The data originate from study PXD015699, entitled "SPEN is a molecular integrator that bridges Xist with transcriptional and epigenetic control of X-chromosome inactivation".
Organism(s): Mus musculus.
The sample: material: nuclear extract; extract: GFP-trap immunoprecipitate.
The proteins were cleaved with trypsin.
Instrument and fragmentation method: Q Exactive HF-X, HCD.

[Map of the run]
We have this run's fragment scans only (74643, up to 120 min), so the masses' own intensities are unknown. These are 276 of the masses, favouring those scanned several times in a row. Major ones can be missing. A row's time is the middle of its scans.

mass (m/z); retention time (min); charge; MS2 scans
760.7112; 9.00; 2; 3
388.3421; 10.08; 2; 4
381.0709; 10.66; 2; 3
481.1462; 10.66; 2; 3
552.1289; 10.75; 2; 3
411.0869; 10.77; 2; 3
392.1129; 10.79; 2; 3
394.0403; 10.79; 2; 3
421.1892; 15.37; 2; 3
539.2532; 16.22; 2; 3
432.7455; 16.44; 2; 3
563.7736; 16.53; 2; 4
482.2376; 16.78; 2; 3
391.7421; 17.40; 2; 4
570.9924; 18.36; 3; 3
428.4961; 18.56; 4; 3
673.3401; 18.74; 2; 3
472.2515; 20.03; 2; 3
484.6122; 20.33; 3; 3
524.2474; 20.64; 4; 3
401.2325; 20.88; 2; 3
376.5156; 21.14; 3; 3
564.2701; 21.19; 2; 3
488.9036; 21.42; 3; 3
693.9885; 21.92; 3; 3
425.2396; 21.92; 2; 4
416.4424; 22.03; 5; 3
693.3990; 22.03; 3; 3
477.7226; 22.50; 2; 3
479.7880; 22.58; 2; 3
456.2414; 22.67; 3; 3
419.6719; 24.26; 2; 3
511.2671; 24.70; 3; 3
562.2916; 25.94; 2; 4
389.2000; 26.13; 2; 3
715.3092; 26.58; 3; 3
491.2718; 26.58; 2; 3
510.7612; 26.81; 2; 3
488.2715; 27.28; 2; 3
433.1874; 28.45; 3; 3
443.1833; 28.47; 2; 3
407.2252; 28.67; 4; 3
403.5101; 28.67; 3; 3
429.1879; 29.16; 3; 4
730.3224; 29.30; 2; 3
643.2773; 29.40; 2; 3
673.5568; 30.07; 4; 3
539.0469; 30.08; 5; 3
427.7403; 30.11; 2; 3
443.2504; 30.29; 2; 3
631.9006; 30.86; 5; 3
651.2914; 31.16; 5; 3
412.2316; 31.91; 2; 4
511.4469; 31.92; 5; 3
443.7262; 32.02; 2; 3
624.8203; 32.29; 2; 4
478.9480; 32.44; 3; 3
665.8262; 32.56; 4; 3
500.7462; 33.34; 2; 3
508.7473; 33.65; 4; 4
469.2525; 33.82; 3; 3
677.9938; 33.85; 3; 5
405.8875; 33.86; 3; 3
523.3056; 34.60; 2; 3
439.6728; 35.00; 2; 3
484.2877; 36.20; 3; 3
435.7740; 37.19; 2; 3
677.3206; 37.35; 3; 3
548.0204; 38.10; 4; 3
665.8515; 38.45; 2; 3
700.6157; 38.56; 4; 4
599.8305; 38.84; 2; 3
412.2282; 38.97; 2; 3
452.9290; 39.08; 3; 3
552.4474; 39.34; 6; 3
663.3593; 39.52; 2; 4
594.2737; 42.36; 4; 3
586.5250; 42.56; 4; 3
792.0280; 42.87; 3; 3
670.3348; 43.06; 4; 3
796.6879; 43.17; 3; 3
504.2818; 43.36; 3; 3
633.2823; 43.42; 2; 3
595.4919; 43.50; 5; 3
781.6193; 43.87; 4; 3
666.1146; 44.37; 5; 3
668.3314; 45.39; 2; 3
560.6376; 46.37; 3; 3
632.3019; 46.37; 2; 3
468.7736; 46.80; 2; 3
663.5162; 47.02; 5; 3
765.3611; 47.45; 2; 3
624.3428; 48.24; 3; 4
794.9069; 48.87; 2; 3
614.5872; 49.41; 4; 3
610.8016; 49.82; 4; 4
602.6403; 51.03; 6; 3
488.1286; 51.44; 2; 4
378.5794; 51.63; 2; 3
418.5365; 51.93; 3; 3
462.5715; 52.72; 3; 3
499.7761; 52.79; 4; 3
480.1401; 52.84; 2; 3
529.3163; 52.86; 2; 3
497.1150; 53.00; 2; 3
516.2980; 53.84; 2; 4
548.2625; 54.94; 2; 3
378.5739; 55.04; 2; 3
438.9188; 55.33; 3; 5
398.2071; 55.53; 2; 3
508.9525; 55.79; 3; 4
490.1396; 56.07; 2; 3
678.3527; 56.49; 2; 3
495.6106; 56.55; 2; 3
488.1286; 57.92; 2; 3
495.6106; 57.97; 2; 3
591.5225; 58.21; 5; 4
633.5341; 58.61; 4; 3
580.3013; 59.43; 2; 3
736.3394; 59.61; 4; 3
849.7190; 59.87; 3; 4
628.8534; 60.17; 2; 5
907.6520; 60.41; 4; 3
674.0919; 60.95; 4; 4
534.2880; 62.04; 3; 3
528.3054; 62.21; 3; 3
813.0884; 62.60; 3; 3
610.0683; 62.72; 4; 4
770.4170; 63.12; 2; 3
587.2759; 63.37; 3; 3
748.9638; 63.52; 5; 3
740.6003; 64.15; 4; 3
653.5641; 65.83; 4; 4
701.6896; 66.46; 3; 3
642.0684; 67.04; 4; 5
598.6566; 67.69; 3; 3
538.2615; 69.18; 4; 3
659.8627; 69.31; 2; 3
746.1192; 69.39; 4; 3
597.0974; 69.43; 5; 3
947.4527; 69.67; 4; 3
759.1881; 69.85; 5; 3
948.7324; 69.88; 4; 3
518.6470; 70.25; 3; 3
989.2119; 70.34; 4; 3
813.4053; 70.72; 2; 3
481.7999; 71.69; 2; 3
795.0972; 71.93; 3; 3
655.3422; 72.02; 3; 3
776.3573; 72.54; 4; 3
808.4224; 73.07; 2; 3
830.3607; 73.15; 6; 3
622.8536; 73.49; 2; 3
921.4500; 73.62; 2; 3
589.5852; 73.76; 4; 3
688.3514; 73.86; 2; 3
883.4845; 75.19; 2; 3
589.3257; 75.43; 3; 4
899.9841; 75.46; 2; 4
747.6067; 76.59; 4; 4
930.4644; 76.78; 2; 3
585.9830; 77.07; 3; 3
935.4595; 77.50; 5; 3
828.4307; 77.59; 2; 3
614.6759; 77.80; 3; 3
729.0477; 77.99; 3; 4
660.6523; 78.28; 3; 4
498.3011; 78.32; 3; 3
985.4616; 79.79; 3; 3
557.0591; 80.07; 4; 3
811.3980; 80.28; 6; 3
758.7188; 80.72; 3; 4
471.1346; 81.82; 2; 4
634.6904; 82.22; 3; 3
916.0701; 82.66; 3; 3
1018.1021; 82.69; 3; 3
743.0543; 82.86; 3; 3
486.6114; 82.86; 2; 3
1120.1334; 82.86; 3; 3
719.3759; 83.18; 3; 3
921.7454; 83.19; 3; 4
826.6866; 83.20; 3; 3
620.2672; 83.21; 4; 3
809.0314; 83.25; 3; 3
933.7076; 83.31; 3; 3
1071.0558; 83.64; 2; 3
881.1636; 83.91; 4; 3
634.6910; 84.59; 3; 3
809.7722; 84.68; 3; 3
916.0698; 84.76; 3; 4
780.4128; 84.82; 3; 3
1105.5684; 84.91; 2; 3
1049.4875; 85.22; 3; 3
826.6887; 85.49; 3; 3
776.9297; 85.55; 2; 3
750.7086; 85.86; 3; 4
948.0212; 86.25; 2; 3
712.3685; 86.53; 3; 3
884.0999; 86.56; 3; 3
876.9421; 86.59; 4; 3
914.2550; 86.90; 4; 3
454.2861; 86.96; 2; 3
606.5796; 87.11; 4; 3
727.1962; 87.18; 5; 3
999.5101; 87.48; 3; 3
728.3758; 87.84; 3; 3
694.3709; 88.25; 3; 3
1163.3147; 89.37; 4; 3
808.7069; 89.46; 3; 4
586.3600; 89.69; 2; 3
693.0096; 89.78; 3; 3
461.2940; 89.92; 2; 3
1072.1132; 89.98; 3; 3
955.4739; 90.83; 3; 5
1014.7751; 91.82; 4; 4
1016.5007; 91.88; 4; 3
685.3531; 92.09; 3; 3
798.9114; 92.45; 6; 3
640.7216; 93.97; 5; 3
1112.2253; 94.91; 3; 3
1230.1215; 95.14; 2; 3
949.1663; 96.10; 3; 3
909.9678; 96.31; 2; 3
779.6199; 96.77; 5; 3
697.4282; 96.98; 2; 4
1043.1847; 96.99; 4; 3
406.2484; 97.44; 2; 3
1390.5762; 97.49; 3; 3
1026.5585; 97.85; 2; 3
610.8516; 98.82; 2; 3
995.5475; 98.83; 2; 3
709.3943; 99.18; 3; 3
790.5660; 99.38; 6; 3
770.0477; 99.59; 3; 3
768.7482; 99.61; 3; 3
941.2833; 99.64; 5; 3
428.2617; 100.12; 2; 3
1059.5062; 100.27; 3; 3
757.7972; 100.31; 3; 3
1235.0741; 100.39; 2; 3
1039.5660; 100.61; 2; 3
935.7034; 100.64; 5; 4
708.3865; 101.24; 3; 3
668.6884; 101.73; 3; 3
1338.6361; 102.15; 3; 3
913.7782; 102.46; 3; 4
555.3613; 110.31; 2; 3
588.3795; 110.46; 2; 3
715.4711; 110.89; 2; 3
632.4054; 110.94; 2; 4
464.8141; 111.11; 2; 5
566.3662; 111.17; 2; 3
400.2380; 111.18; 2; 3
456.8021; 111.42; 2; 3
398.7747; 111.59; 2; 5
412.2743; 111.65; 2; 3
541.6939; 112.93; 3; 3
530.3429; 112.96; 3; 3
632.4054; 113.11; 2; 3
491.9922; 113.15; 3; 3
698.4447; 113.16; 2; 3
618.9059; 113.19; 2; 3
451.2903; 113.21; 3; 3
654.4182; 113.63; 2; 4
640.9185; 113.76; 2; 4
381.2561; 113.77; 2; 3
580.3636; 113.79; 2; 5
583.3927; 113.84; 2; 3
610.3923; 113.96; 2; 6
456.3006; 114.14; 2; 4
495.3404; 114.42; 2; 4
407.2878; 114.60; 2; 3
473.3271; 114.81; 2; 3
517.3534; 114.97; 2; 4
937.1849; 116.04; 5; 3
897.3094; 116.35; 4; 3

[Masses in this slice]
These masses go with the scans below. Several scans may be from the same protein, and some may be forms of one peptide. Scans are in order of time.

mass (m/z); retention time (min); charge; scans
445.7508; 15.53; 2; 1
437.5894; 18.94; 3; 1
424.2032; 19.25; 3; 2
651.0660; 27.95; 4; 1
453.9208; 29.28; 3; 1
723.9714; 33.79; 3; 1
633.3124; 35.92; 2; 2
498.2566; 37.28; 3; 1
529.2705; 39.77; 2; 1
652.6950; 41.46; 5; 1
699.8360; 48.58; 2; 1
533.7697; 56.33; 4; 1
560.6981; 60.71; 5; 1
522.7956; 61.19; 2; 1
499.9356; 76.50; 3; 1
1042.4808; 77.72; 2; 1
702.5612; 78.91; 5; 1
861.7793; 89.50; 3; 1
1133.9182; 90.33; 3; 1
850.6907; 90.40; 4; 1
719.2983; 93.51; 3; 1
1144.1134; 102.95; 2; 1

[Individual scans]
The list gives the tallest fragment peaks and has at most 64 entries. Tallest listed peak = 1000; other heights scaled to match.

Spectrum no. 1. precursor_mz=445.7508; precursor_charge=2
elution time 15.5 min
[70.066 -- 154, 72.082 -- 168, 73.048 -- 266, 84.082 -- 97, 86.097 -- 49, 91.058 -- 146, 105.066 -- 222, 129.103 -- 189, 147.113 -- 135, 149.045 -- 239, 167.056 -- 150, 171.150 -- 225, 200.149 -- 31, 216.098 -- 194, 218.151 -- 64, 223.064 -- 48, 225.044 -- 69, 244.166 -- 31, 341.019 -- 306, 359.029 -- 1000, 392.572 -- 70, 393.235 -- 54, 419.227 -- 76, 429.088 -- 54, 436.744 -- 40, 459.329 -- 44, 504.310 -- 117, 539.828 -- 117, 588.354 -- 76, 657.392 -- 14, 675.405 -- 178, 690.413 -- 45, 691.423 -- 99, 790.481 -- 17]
Peak assignments: y1 = 147.113, y2 = 218.151, y4 = 459.329, y6 = 675.405, b2 = 216.098, y1-H2O = 129.103, y6-H2O = 657.392, prec-H2O++ = 436.744, imm. K-NH3 = 84.082, imm. L/I = 86.097
Hits:
1. SQTDKLAK (0.98)

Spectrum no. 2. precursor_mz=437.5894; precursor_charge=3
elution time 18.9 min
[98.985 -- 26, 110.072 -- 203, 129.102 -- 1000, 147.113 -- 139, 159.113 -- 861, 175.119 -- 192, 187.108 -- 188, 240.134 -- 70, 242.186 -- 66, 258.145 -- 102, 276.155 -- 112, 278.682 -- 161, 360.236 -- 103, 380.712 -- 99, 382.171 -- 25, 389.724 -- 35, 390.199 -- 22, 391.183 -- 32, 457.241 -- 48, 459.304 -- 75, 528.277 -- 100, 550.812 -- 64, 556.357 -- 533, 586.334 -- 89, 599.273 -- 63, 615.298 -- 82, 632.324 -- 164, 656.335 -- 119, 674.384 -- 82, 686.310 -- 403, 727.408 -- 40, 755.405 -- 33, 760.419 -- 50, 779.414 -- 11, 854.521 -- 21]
Peak assignments: y1 = 175.119, y3 = 360.236, y4 = 459.304, y5 = 556.357, y5++ = 278.682, y8 = 854.521, b2 = 258.145, b4 = 457.241, b5 = 528.277, b6 = 656.335, b7 = 755.405, b2-H2O = 240.134, a7 = 727.408
Hits:
1. KEQAAQVPVKGR (0.99)

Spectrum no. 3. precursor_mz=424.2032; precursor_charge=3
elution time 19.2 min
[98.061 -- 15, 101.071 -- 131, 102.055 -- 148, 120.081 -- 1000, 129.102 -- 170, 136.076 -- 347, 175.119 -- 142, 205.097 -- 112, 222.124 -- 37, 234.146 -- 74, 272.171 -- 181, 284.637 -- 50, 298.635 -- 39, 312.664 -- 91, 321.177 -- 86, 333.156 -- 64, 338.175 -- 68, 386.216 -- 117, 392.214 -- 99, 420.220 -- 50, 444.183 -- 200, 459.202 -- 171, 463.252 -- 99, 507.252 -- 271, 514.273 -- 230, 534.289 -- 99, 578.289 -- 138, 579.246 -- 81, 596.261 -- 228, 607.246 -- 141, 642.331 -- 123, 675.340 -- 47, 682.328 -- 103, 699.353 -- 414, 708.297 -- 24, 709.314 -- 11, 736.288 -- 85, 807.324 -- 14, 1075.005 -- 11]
Peak assignments: y1 = 175.119, y4 = 420.220, y5 = 507.252, y6 = 578.289, y7 = 675.340, y7++ = 338.175, b3 = 459.202, b4 = 596.261, b4++ = 298.635, imm. E = 102.055
Hits:
1. [Acetyl]-MERHPASASSR (0.99)
Another precursor seems to contribute: FGQQNPR, charge 2, m/z 423.71; its peaks: b2 = 205.097, y2 = 272.171, b3 = 333.156, y3 = 386.216, y4 = 514.273, y5 = 642.331, y6 = 699.353

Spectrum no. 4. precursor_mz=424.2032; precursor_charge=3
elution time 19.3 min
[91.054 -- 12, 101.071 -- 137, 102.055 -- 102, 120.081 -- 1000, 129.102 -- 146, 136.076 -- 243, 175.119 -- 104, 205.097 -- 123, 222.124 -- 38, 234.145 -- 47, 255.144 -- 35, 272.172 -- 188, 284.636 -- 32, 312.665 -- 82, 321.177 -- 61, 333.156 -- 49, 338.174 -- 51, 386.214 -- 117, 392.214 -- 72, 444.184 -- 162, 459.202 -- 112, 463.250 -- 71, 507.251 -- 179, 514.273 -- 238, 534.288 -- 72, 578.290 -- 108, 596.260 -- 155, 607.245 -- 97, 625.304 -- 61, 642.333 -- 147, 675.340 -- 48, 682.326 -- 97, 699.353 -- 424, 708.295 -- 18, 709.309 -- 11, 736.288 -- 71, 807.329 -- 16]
The same precursor as scan 3 and at about the same time. Shared peaks include that scan's b3, b4, y1, y5, y6, y7 and y7++.
Peak assignments: y1 = 175.119, y5 = 507.251, y6 = 578.290, y7 = 675.340, y7++ = 338.174, b3 = 459.202, b4 = 596.260, imm. E = 102.055
Hits:
1. [Acetyl]-MERHPASASSR (0.99)
Another precursor seems to contribute: FGQQNPR, charge 2, m/z 423.71; its peaks: b2 = 205.097, y2 = 272.172, b3 = 333.156, y3 = 386.214, y4 = 514.273, y5 = 642.333, y6 = 699.353

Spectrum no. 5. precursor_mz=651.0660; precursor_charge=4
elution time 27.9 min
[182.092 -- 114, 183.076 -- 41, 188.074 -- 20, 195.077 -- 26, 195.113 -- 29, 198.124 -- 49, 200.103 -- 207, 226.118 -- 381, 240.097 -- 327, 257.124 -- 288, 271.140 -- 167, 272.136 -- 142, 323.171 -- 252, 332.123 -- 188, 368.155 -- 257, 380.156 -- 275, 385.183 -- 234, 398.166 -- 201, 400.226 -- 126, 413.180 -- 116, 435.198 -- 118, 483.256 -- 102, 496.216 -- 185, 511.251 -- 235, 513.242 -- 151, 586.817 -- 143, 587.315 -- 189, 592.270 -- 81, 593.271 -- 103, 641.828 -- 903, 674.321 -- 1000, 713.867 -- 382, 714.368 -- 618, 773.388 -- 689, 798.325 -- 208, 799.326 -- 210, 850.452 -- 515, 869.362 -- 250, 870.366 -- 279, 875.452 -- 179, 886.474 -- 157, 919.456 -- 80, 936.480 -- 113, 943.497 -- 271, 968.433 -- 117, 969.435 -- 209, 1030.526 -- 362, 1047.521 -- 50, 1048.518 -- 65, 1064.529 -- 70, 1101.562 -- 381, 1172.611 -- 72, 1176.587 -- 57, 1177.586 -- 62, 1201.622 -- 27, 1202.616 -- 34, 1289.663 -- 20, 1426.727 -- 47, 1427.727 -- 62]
Peak assignments: y7 = 936.480, y8 = 1064.529, b2 = 257.124, b3 = 385.183, b4 = 513.242, y7-NH3 = 919.456, b2-NH3 = 240.097, b3-NH3 = 368.155, b4-NH3 = 496.216
Hits:
1. QQQQQQQQQQQQQQQEQLYK (0.90)
Another precursor seems to contribute: QAASGLVGQENAR, charge 2, m/z 650.83; its peaks: b2 = 200.103, b3 = 271.140, y6 = 674.321, y7 = 773.388, y8 = 886.474, y9 = 943.497, y10 = 1030.526, y11 = 1101.562

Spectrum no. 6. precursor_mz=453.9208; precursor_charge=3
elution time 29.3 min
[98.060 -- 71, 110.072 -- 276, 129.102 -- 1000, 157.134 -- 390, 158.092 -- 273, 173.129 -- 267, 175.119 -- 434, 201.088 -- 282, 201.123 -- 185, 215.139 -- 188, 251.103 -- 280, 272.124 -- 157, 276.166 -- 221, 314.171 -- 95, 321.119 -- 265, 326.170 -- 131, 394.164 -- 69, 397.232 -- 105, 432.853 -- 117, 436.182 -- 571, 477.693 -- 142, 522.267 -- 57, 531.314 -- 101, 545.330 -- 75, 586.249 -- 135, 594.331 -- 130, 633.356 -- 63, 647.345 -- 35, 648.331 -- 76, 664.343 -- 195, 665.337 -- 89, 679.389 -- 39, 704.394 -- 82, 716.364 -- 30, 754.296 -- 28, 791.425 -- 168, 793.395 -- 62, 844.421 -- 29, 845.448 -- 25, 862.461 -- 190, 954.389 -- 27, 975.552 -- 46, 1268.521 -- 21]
Peak assignments: y5 = 633.356, y6 = 704.394, y7 = 791.425, y8 = 862.461, y9 = 975.552, b3 = 314.171, y1-H2O = 129.102, a2 = 157.134
Hits:
1. LAEALASATEKQK (0.90)

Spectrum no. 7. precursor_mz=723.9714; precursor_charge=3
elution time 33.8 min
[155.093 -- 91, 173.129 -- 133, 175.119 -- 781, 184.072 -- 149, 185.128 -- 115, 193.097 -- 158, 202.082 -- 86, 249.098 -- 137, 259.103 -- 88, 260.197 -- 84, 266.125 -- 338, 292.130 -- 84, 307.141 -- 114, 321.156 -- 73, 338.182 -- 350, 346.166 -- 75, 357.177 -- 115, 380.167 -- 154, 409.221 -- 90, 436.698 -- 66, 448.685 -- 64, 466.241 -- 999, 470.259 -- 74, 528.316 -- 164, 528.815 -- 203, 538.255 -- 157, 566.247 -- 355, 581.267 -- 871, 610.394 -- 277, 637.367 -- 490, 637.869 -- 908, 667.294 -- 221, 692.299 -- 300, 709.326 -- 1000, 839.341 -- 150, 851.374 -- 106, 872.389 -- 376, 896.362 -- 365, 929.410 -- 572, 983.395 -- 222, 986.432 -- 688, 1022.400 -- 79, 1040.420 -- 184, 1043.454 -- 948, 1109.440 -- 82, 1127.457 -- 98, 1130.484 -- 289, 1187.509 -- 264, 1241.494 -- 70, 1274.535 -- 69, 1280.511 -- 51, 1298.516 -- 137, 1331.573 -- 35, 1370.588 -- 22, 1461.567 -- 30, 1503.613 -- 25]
Peak assignments: y1 = 175.119, y2 = 338.182, y3 = 409.221, y4 = 466.241, y5 = 581.267, y6 = 709.326, y7 = 872.389, y7++ = 436.698, y8 = 929.410, y9 = 986.432, y10 = 1043.454, y11 = 1130.484, y12 = 1187.509, y13 = 1274.535, y16 = 1503.613, b2 = 266.125, b4 = 380.167, b5 = 566.247, b6 = 667.294, b8 = 839.341, b9 = 896.362, b9++ = 448.685, b10 = 983.395, b11 = 1040.420, b12 = 1127.457, b14 = 1241.494, b15 = 1298.516, b16 = 1461.567, y2-NH3 = 321.156, y6-NH3 = 692.299, b2-NH3 = 249.098, b11-H2O = 1022.400, b12-H2O = 1109.440, b15-H2O = 1280.511, a5 = 538.255, internal-GGS-H2O = 184.072, internal-GGS = 202.082, internal-GGSG = 259.103, internal-YQ = 292.130
Hits:
1. HQGGWTDGGSGSGGGYQDGAYR (0.99)

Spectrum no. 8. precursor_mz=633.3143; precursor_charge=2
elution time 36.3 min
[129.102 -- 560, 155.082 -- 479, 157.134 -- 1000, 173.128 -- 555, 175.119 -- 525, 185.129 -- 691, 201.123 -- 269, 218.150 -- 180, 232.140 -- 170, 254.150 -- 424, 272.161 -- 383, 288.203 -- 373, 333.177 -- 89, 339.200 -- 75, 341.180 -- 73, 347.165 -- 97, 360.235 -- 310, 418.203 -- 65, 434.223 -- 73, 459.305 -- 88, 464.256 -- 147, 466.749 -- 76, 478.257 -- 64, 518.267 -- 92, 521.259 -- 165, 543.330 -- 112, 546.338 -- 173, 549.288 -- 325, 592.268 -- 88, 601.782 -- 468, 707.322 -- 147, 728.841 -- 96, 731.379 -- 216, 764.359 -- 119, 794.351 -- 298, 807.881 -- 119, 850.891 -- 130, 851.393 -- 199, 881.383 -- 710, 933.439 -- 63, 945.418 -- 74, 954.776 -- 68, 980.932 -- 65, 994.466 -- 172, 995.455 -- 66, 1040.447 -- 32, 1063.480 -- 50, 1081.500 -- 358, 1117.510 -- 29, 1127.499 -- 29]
Peak assignments: y2 = 218.150, y3 = 333.177, y4 = 434.223, y5 = 521.259, y7 = 707.322, y8 = 794.351, y9 = 881.383, y10 = 994.466, y11 = 1081.500, b2 = 185.129, b3 = 272.161, y1-H2O = 129.102, y2-NH3 = 201.123, y11-H2O = 1063.480, b3-H2O = 254.150, a2 = 157.134
Hits:
1. ALSLSSADSTDAK (0.99)

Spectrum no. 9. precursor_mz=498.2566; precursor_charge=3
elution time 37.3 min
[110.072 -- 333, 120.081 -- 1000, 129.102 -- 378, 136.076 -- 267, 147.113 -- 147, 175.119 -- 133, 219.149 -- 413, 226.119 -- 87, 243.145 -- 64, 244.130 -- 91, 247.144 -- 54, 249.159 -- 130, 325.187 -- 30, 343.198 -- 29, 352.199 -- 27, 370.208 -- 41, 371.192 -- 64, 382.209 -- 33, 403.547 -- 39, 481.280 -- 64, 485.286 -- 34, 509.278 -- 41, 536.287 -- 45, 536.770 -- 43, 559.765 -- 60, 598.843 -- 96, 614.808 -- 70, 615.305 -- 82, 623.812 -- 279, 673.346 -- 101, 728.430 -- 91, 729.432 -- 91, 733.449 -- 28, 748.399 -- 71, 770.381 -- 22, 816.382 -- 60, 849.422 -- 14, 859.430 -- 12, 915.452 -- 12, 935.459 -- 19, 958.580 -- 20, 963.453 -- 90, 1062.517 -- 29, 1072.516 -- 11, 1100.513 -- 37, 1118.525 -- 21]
Peak assignments: y1 = 147.113, y8++ = 509.278, y10++ = 623.812, y11++ = 673.346, b2 = 247.144, b9 = 1062.517, y1-H2O = 129.102, y10-H2O++ = 614.808, y10-NH3++ = 615.305, a2 = 219.149, imm. H = 110.072, imm. F = 120.081
Hits:
1. FVNDTLRSEFHK (0.90)

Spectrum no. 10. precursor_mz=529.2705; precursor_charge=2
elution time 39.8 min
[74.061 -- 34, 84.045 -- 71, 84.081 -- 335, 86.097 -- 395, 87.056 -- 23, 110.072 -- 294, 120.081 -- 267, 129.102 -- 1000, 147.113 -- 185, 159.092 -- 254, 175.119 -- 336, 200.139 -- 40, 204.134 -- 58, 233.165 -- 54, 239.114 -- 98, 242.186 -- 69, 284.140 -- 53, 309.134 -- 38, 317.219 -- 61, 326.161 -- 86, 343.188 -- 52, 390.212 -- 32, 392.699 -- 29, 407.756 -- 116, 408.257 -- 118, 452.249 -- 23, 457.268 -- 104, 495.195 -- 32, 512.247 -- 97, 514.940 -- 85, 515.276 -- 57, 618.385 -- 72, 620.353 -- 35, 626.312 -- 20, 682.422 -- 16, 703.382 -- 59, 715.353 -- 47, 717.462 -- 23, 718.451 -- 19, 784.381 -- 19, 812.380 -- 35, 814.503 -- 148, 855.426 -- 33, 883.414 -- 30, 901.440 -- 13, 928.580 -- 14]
Peak assignments: y1 = 175.119, y6 = 715.353, b2 = 343.188, b5 = 626.312, b6 = 812.380, b7 = 883.414, b2-NH3 = 326.161, a7 = 855.426, imm. W = 159.092
Hits:
1. WRADPWAR (0.95)

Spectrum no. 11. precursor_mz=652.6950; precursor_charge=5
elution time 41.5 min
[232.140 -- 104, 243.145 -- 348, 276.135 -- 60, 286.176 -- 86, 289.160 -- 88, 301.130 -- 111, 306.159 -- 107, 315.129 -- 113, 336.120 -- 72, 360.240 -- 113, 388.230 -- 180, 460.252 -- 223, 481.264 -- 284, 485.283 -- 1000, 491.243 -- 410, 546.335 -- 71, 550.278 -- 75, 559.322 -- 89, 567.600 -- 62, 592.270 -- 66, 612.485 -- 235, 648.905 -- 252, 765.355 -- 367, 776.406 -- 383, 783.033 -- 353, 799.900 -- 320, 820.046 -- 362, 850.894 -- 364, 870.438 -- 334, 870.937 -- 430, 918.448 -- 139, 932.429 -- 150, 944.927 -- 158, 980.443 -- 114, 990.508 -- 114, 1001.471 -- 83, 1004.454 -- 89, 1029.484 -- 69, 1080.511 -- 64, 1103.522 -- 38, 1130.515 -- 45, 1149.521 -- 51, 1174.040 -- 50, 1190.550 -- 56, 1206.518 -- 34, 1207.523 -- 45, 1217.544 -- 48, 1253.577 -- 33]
Peak assignments: no assignments
Hits: unassigned

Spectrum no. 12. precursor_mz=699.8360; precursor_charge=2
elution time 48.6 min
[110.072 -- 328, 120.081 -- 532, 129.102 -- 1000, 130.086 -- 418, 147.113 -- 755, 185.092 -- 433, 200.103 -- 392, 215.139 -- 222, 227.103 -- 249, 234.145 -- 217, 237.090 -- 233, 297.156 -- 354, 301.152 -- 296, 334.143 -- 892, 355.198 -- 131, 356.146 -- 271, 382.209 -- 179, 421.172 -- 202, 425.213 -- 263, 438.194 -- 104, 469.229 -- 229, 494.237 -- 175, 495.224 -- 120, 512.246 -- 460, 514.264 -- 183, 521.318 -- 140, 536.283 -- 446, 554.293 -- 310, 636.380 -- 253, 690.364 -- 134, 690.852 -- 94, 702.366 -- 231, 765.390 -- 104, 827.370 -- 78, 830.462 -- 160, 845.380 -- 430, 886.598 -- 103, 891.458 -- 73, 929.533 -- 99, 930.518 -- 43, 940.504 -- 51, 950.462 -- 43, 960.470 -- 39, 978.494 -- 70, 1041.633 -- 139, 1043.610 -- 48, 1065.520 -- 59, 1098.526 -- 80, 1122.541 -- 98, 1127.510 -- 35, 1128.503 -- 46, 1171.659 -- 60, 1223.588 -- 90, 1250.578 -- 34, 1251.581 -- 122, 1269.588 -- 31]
Peak assignments: y2 = 237.090, y3 = 334.143, y4 = 421.172, y8 = 845.380, y11 = 1098.526, b2 = 200.103, b3 = 301.152, b6 = 554.293, b10 = 978.494, b11 = 1065.520, y8-H2O = 827.370, b5-NH3 = 438.194, b6-H2O = 536.283, internal-PAQ = 297.156, internal-TPGV = 355.198, internal-PAQQ = 425.213, internal-PAQQS = 512.246
Hits:
1. QATPGVPAQQSPSM (0.90)

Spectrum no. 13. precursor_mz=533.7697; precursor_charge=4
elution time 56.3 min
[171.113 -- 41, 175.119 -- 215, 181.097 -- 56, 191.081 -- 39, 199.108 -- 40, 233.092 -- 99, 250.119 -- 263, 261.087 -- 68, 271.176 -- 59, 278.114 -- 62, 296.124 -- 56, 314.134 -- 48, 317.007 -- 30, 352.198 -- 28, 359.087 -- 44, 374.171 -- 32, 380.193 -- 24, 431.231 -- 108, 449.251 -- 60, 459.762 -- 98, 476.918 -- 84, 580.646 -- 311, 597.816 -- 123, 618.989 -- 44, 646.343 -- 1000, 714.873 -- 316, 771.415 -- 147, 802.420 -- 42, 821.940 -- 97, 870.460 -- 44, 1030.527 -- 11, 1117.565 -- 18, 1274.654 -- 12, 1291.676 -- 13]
Peak assignments: y1 = 175.119, y7++ = 459.762, y9++ = 597.816, y10 = 1291.676, y10++ = 646.343, y10+++ = 431.231, y11++ = 714.873, y11+++ = 476.918, y12++ = 771.415, y13++ = 821.940, y14++ = 870.460, y14+++ = 580.646, y15+++ = 618.989, b2 = 278.114, y6-NH3 = 802.420, y8-NH3 = 1030.527, y10-NH3 = 1274.654, b2-NH3 = 261.087, a2 = 250.119, internal-PT-CO = 171.113, internal-PT-H2O = 181.097, internal-PT = 199.108, internal-DPT-H2O = 296.124, internal-DPT = 314.134, internal-TLH = 352.198, internal-PFE = 374.171, internal-PTLH = 449.251
Hits:
1. NYDPTLHPFEVPREYVR (0.99)

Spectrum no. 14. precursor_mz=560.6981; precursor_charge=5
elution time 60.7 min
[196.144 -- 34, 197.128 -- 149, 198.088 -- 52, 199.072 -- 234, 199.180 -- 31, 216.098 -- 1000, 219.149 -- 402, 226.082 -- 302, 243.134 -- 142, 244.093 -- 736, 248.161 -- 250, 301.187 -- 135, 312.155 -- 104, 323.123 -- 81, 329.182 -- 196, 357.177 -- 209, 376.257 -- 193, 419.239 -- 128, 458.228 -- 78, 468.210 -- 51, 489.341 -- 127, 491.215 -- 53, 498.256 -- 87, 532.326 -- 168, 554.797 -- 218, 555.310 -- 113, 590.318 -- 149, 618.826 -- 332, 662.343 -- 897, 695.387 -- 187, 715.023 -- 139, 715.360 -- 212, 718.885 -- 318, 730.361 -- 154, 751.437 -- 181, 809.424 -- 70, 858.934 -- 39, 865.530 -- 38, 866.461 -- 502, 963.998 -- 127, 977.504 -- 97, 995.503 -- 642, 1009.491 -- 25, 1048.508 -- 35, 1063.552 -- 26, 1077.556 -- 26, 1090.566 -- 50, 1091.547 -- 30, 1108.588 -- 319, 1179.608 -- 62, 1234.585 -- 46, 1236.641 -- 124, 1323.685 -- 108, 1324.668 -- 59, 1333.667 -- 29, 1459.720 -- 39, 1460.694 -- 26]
Peak assignments: y3 = 419.239, y4 = 532.326, y5 = 695.387, y8 = 1048.508, y9 = 1234.585, y11 = 1459.720, y11++ = 730.361, y13++ = 858.934, y15++ = 963.998, y17++ = 1063.552, a2 = 219.149
Hits:
1. FVQLEGAKPLEKPQWESHYLFPR (0.90)
Another precursor seems to contribute: NEISGALEDDFLKTK, charge 3, m/z 560.62; its peaks: b2 = 244.093, y2 = 248.161, b3 = 357.177, y3 = 376.257, y4 = 489.341, y6 = 751.437, y7 = 866.461, y8 = 995.503, y9 = 1108.588, y11 = 1236.641, y12 = 1323.685

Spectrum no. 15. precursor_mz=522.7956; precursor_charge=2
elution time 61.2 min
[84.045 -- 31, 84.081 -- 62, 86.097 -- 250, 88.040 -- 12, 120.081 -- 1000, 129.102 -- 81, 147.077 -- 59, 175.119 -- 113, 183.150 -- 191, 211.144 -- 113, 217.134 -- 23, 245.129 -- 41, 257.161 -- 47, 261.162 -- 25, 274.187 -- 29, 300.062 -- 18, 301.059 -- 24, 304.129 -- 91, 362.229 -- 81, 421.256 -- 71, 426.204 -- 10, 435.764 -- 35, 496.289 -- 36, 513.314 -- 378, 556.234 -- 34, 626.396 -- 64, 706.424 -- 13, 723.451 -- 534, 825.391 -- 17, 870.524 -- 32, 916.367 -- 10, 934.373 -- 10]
Peak assignments: y1 = 175.119, y4 = 513.314, y4++ = 257.161, y5 = 626.396, y6 = 723.451, y6++ = 362.229, y7 = 870.524, y7++ = 435.764, y4-NH3 = 496.289, y6-NH3 = 706.424, b3-H2O = 304.129, a2 = 147.077, internal-PL-CO = 183.150, internal-PL = 211.144, internal-FP-CO = 217.134, internal-FP = 245.129, imm. Q-NH3 = 84.045, imm. L/I = 86.097, imm. F = 120.081
Hits:
1. SSFPLPQLR (0.99)

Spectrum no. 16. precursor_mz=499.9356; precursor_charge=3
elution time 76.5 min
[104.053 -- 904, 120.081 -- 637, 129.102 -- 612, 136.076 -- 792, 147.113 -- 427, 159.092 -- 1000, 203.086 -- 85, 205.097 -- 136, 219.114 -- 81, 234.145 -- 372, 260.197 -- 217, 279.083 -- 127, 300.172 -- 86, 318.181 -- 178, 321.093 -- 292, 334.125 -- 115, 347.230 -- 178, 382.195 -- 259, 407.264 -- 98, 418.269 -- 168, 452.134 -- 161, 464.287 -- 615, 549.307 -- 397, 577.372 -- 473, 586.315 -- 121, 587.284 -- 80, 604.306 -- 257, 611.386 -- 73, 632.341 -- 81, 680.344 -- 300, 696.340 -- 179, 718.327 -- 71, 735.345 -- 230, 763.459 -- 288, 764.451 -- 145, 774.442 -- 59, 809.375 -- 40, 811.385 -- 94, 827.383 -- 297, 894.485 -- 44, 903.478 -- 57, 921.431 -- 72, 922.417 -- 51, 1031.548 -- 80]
Peak assignments: y1 = 147.113, y2 = 260.197, y3 = 407.264, y4 = 464.287, y5 = 577.372, y6 = 763.459, y7 = 894.485, b5 = 604.306, b6 = 735.345, b7 = 921.431, y1-H2O = 129.102, b5-NH3 = 587.284, b6-NH3 = 718.327, internal-GF = 205.097, internal-AF = 219.114, internal-WL = 300.172, internal-LGF = 318.181, imm. M = 104.053, imm. F = 120.081, imm. W = 159.092
Hits:
1. KAFQEMWLGFLK (0.99)

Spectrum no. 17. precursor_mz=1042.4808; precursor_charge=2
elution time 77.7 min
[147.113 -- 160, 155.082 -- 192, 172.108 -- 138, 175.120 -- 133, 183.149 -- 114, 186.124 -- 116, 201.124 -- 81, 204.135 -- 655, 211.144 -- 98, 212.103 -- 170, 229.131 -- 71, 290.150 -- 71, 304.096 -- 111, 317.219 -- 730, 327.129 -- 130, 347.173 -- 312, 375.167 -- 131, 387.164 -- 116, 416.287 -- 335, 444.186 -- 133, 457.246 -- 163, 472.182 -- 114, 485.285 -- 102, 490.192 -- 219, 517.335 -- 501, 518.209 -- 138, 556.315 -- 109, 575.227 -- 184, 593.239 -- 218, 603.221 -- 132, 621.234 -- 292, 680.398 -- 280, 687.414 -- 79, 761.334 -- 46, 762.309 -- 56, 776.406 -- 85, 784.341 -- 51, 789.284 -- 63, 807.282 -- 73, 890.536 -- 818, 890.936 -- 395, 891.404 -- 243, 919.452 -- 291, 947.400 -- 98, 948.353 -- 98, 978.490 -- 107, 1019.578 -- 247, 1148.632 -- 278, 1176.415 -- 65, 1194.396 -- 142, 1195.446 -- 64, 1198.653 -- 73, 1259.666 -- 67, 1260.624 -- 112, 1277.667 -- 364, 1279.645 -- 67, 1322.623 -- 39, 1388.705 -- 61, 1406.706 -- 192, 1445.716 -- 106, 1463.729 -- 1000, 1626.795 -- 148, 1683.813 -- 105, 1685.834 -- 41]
Peak assignments: y1 = 147.113, y2 = 204.135, y3 = 317.219, y4 = 416.287, y5 = 517.335, y6 = 680.398, y8 = 890.536, y9 = 1019.578, y10 = 1148.632, y11 = 1277.667, y12 = 1406.706, y13 = 1463.729, y14 = 1626.795, y15 = 1683.813, y16++ = 890.936, y17++ = 919.452, b3 = 304.096, b6 = 621.234, y2-H2O = 186.124, y12-H2O = 1388.705, y13-H2O = 1445.716, b6-H2O = 603.221, b8-H2O = 789.284, b11-H2O = 1176.415, a6 = 593.239, internal-GP = 155.082, internal-PL-CO = 183.149, internal-TV = 201.124, internal-PL = 211.144, internal-GPG = 212.103, internal-DGPG = 327.129, internal-GPGY = 375.167
Hits:
1. MDGPGYGEEEEPLYTVLGK (0.99)

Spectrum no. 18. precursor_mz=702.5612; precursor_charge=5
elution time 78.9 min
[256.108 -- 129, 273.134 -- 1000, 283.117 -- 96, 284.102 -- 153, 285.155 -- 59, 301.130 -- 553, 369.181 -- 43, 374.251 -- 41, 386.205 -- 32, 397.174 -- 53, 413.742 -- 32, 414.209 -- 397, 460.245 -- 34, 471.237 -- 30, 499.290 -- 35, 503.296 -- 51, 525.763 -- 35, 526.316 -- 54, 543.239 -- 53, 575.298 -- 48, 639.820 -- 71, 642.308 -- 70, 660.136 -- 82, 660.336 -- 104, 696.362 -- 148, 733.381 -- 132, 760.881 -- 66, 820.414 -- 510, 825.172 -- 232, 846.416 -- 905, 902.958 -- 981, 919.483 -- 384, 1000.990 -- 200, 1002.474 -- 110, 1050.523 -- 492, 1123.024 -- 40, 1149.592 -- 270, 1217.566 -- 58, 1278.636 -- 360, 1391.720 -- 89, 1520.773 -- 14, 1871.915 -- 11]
Peak assignments: y8 = 919.483, y8++ = 460.245, y10 = 1149.592, y10++ = 575.298, y11 = 1278.636, y11++ = 639.820, y12 = 1391.720, y12++ = 696.362, b3 = 285.155, y3-NH3 = 369.181, b19-H2O++ = 1050.523
Hits:
1. GQVVSGQYRMLAKHGGYVWLETQ[Deamidated]GTVIYNPR (0.40)
2. GQVVSGQYRMLAKHGGYVWLETQGTVIYN[Deamidated]PR (0.15)
The peaks do not settle the modification site.

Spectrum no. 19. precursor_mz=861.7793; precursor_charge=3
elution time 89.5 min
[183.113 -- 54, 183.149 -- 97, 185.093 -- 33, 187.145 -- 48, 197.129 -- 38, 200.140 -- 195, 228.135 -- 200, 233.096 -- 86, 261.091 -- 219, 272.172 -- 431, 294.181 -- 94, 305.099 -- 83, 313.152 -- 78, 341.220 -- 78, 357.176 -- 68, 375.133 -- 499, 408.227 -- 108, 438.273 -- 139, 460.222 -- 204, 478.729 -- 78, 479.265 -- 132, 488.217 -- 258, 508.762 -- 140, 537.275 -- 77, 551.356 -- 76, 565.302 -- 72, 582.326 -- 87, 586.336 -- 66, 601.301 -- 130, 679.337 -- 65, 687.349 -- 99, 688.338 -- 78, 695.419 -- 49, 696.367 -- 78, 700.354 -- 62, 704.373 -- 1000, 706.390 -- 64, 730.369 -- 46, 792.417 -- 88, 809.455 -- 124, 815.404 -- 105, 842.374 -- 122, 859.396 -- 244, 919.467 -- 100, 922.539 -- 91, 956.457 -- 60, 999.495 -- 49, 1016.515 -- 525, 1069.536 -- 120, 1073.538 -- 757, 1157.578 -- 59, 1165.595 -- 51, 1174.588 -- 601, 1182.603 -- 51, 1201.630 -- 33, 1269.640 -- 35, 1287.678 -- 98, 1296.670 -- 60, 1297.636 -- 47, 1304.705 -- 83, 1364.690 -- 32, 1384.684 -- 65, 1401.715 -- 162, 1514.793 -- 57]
Peak assignments: y2 = 294.181, y3 = 408.227, y4 = 479.265, y6 = 704.373, y8 = 919.467, y9 = 1016.515, y9++ = 508.762, y10 = 1073.538, y10++ = 537.275, y11 = 1174.588, y12 = 1287.678, y13 = 1401.715, y14 = 1514.793, b2 = 261.091, b3 = 375.133, b4 = 488.217, b5 = 601.301, b6 = 688.338, b8 = 859.396, b9 = 956.457, b10 = 1069.536, b11 = 1182.603, b12 = 1296.670, y6-NH3 = 687.349, y7-NH3 = 815.404, y9-NH3 = 999.495, y13-NH3 = 1384.684, b8-NH3 = 842.374, b11-NH3 = 1165.595, a2 = 233.096, a4 = 460.222, internal-PS = 185.093, internal-NI-CO = 200.140, internal-NI = 228.135, internal-PSQ = 313.152, internal-NIL = 341.220, internal-ENI = 357.176, internal-NPLL = 438.273, internal-PLLNL = 551.356
Hits:
1. MENILSGNPLLNLTGPSQPQANFK (0.99)

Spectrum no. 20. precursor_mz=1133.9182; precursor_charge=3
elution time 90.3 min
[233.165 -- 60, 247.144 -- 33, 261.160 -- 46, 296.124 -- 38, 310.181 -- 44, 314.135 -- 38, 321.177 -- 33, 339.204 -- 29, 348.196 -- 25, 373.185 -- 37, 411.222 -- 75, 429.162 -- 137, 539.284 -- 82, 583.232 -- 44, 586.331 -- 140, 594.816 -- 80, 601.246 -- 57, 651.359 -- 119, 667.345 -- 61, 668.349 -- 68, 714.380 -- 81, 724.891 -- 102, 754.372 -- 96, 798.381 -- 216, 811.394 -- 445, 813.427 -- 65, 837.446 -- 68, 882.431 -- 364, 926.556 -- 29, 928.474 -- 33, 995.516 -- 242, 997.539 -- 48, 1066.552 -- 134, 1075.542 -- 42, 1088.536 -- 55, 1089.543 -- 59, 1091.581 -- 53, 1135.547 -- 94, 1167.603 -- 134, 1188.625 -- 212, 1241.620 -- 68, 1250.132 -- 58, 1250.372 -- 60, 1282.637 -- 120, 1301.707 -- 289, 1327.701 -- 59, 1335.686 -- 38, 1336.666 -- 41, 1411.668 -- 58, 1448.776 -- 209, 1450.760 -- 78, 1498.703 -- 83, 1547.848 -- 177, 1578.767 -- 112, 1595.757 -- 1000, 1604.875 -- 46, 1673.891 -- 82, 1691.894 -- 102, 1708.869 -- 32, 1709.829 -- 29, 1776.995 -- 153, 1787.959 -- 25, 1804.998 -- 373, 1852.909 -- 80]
Peak assignments: y2 = 310.181, y3 = 411.222, y5 = 539.284, y6 = 667.345, y7 = 754.372, y8 = 811.394, y9 = 882.431, y10 = 995.516, y11 = 1066.552, y12 = 1167.603, y13 = 1282.637, y14 = 1411.668, y15 = 1498.703, y16 = 1595.757, y16++ = 798.381, y19 = 1852.909, b2 = 261.160, b10 = 1188.625, b10++ = 594.816, b11 = 1301.707, b11++ = 651.359, b12 = 1448.776, b12++ = 724.891, b13 = 1547.848, b14 = 1604.875, b15 = 1691.894, b16 = 1804.998, b15-H2O = 1673.891, b15-H2O++ = 837.446, b16-NH3 = 1787.959, a2 = 233.165, a16 = 1776.995, internal-FV = 247.144, internal-PSE-H2O = 296.124, internal-PSE = 314.135, internal-PSED = 429.162, internal-PSEDTA = 601.246
Hits:
1. LFGTLLEREELFVGSLPSEDTALAGSQGATYK (0.99)

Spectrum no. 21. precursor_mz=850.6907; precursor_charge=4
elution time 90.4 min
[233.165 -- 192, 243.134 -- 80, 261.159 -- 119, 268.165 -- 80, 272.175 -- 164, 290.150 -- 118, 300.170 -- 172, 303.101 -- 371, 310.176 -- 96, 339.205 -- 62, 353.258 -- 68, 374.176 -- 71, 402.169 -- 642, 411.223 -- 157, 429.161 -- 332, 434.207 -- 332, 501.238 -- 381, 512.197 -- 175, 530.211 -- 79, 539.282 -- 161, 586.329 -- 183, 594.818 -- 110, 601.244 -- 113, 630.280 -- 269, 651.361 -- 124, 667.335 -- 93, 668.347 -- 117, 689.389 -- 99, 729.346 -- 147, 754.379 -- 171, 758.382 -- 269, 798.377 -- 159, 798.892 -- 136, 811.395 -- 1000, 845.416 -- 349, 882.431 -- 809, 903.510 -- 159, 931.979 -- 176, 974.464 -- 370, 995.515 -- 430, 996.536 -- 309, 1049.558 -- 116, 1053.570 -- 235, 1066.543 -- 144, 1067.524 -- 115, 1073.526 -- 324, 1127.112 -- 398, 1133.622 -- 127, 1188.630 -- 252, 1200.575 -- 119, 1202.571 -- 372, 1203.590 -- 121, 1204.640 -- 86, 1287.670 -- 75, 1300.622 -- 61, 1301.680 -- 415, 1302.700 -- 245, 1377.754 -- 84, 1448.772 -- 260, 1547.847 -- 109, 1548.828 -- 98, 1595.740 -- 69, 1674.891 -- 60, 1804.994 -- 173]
The same neutral mass as scan 20, in a different charge state and at about the same time. Shared peaks include that scan's y6, y7, y8, y9, y10, y11, y16 and y16++.
Peak assignments: y2 = 310.176, y3 = 411.223, y5 = 539.282, y6 = 667.335, y7 = 754.379, y8 = 811.395, y9 = 882.431, y10 = 995.515, y11 = 1066.543, y16 = 1595.740, y16++ = 798.377, b2 = 261.159, b10 = 1188.630, b10++ = 594.818, b11++ = 651.361, b12 = 1448.772, b13 = 1547.847, b16 = 1804.994, b3-H2O = 300.170, b15-NH3 = 1674.891, a2 = 233.165, internal-PSED = 429.161, internal-PSEDT = 530.211, internal-PSEDTA = 601.244
Hits:
1. LFGTLLEREELFVGSLPSEDTALAGSQGATYK (0.90)

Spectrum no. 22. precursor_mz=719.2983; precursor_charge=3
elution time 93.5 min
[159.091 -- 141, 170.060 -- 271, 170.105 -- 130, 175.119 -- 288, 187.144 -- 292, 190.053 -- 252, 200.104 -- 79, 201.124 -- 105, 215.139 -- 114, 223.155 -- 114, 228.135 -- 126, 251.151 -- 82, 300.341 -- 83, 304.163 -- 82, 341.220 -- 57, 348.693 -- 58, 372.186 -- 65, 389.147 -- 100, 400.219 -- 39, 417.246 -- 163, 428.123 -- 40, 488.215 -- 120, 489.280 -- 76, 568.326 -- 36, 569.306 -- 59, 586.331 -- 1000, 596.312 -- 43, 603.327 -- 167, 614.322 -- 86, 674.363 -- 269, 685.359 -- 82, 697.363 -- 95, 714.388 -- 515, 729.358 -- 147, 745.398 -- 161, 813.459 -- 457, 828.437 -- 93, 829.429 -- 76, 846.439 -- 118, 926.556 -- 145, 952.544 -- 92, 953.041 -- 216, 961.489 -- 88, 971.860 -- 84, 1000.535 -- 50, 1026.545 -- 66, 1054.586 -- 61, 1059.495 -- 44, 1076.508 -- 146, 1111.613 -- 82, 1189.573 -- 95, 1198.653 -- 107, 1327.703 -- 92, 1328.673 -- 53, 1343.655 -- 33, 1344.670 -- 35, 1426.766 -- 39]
Peak assignments: no assignments
Hits: no peptide assigned

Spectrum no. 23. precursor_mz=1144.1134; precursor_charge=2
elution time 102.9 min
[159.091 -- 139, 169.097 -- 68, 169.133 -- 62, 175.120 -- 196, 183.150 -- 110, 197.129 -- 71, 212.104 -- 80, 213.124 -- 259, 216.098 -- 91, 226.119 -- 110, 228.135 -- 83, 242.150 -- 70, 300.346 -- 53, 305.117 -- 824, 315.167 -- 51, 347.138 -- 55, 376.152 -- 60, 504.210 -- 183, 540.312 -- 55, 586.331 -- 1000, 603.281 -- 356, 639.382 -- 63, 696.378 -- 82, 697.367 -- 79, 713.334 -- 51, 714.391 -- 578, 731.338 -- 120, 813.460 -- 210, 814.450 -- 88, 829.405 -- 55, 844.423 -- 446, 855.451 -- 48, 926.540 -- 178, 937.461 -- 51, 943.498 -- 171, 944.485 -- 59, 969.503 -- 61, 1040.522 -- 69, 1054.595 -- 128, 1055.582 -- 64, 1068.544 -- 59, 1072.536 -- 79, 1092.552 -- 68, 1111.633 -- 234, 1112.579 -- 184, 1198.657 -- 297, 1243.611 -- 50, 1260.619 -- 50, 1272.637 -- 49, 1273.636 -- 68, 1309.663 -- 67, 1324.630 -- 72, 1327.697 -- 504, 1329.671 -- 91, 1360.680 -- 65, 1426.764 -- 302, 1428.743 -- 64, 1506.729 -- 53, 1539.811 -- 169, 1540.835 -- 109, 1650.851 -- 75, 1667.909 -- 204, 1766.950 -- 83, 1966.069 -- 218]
Peak assignments: no assignments
Hits: unknown

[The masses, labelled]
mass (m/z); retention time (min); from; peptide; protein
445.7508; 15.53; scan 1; SQTDKLAK; Fam98a
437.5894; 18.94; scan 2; KEQAAQVPVKGR; Prrc2b
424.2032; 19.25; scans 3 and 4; [Acetyl]-MERHPASASSR; Noc4l
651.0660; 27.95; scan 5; QQQQQQQQQQQQQQQEQLYK; Prrc2b
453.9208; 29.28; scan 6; LAEALASATEKQK; Nudt16l1
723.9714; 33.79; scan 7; HQGGWTDGGSGSGGGYQDGAYR; Fam98a
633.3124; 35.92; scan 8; ALSLSSADSTDAK; Prrc2b
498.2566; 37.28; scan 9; FVNDTLRSEFHK; Cwc15
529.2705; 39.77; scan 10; WRADPWAR; Kdm1a
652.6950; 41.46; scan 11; unknown; -
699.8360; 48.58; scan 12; QATPGVPAQQSPSM; Kdm1a
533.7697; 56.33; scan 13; NYDPTLHPFEVPREYVR; Dcaf13
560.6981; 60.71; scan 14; FVQLEGAKPLEKPQWESHYLFPR; Noc4l
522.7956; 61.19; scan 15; SSFPLPQLR; Prrc2b
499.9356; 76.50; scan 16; KAFQEMWLGFLK; Noc4l
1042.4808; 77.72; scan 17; MDGPGYGEEEEPLYTVLGK; Dcaf13
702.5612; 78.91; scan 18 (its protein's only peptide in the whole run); GQVVSGQYRMLAKHGGYVWLETQ[Deamidated]GTVIYNPR (only a guess); Epas1, if the peptide is right (rests on one peptide)
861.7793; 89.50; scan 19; MENILSGNPLLNLTGPSQPQANFK; Cwc15
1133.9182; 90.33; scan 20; LFGTLLEREELFVGSLPSEDTALAGSQGATYK; Noc4l
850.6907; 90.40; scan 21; LFGTLLEREELFVGSLPSEDTALAGSQGATYK; Noc4l
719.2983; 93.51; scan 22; unknown; -
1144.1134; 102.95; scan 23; unknown; -

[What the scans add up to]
- Scans 1 and 7: 2 peptides of Protein FAM98A (Fam98a, Q3TJZ6). These scans cover residues 241-248 and 378-399 of its 515 residues.
- Scans 2, 5, 8 and 15: 4 peptides of Protein PRRC2B (Prrc2b, Q7TPM1). These scans cover residues 301-309, 413-425, 640-659 and 898-909 of its 1486 residues.
- Scans 3, 4, 14, 16, 20 and 21: 4 peptides of Nucleolar complex protein 4 homolog (Noc4l, Q8BHY2). These scans cover residues 1-11, 56-87, 125-147 and 250-261 of its 516 residues.
- Scans 9 and 19: 2 peptides of Spliceosome-associated protein CWC15 homolog (Cwc15, Q9JHS9). These scans cover residues 160-183 and 210-221 of its 229 residues.
- Scans 10 and 12: 2 peptides of Lysine-specific histone demethylase 1A (Kdm1a, Q6ZQ88). These scans cover residues 752-759 and 840-853 of its 853 residues.
- Scans 13 and 17: 2 peptides of DDB1- and CUL4-associated factor 13 (Dcaf13, Q6PAC3). These scans cover residues 27-43 and 138-156 of its 445 residues.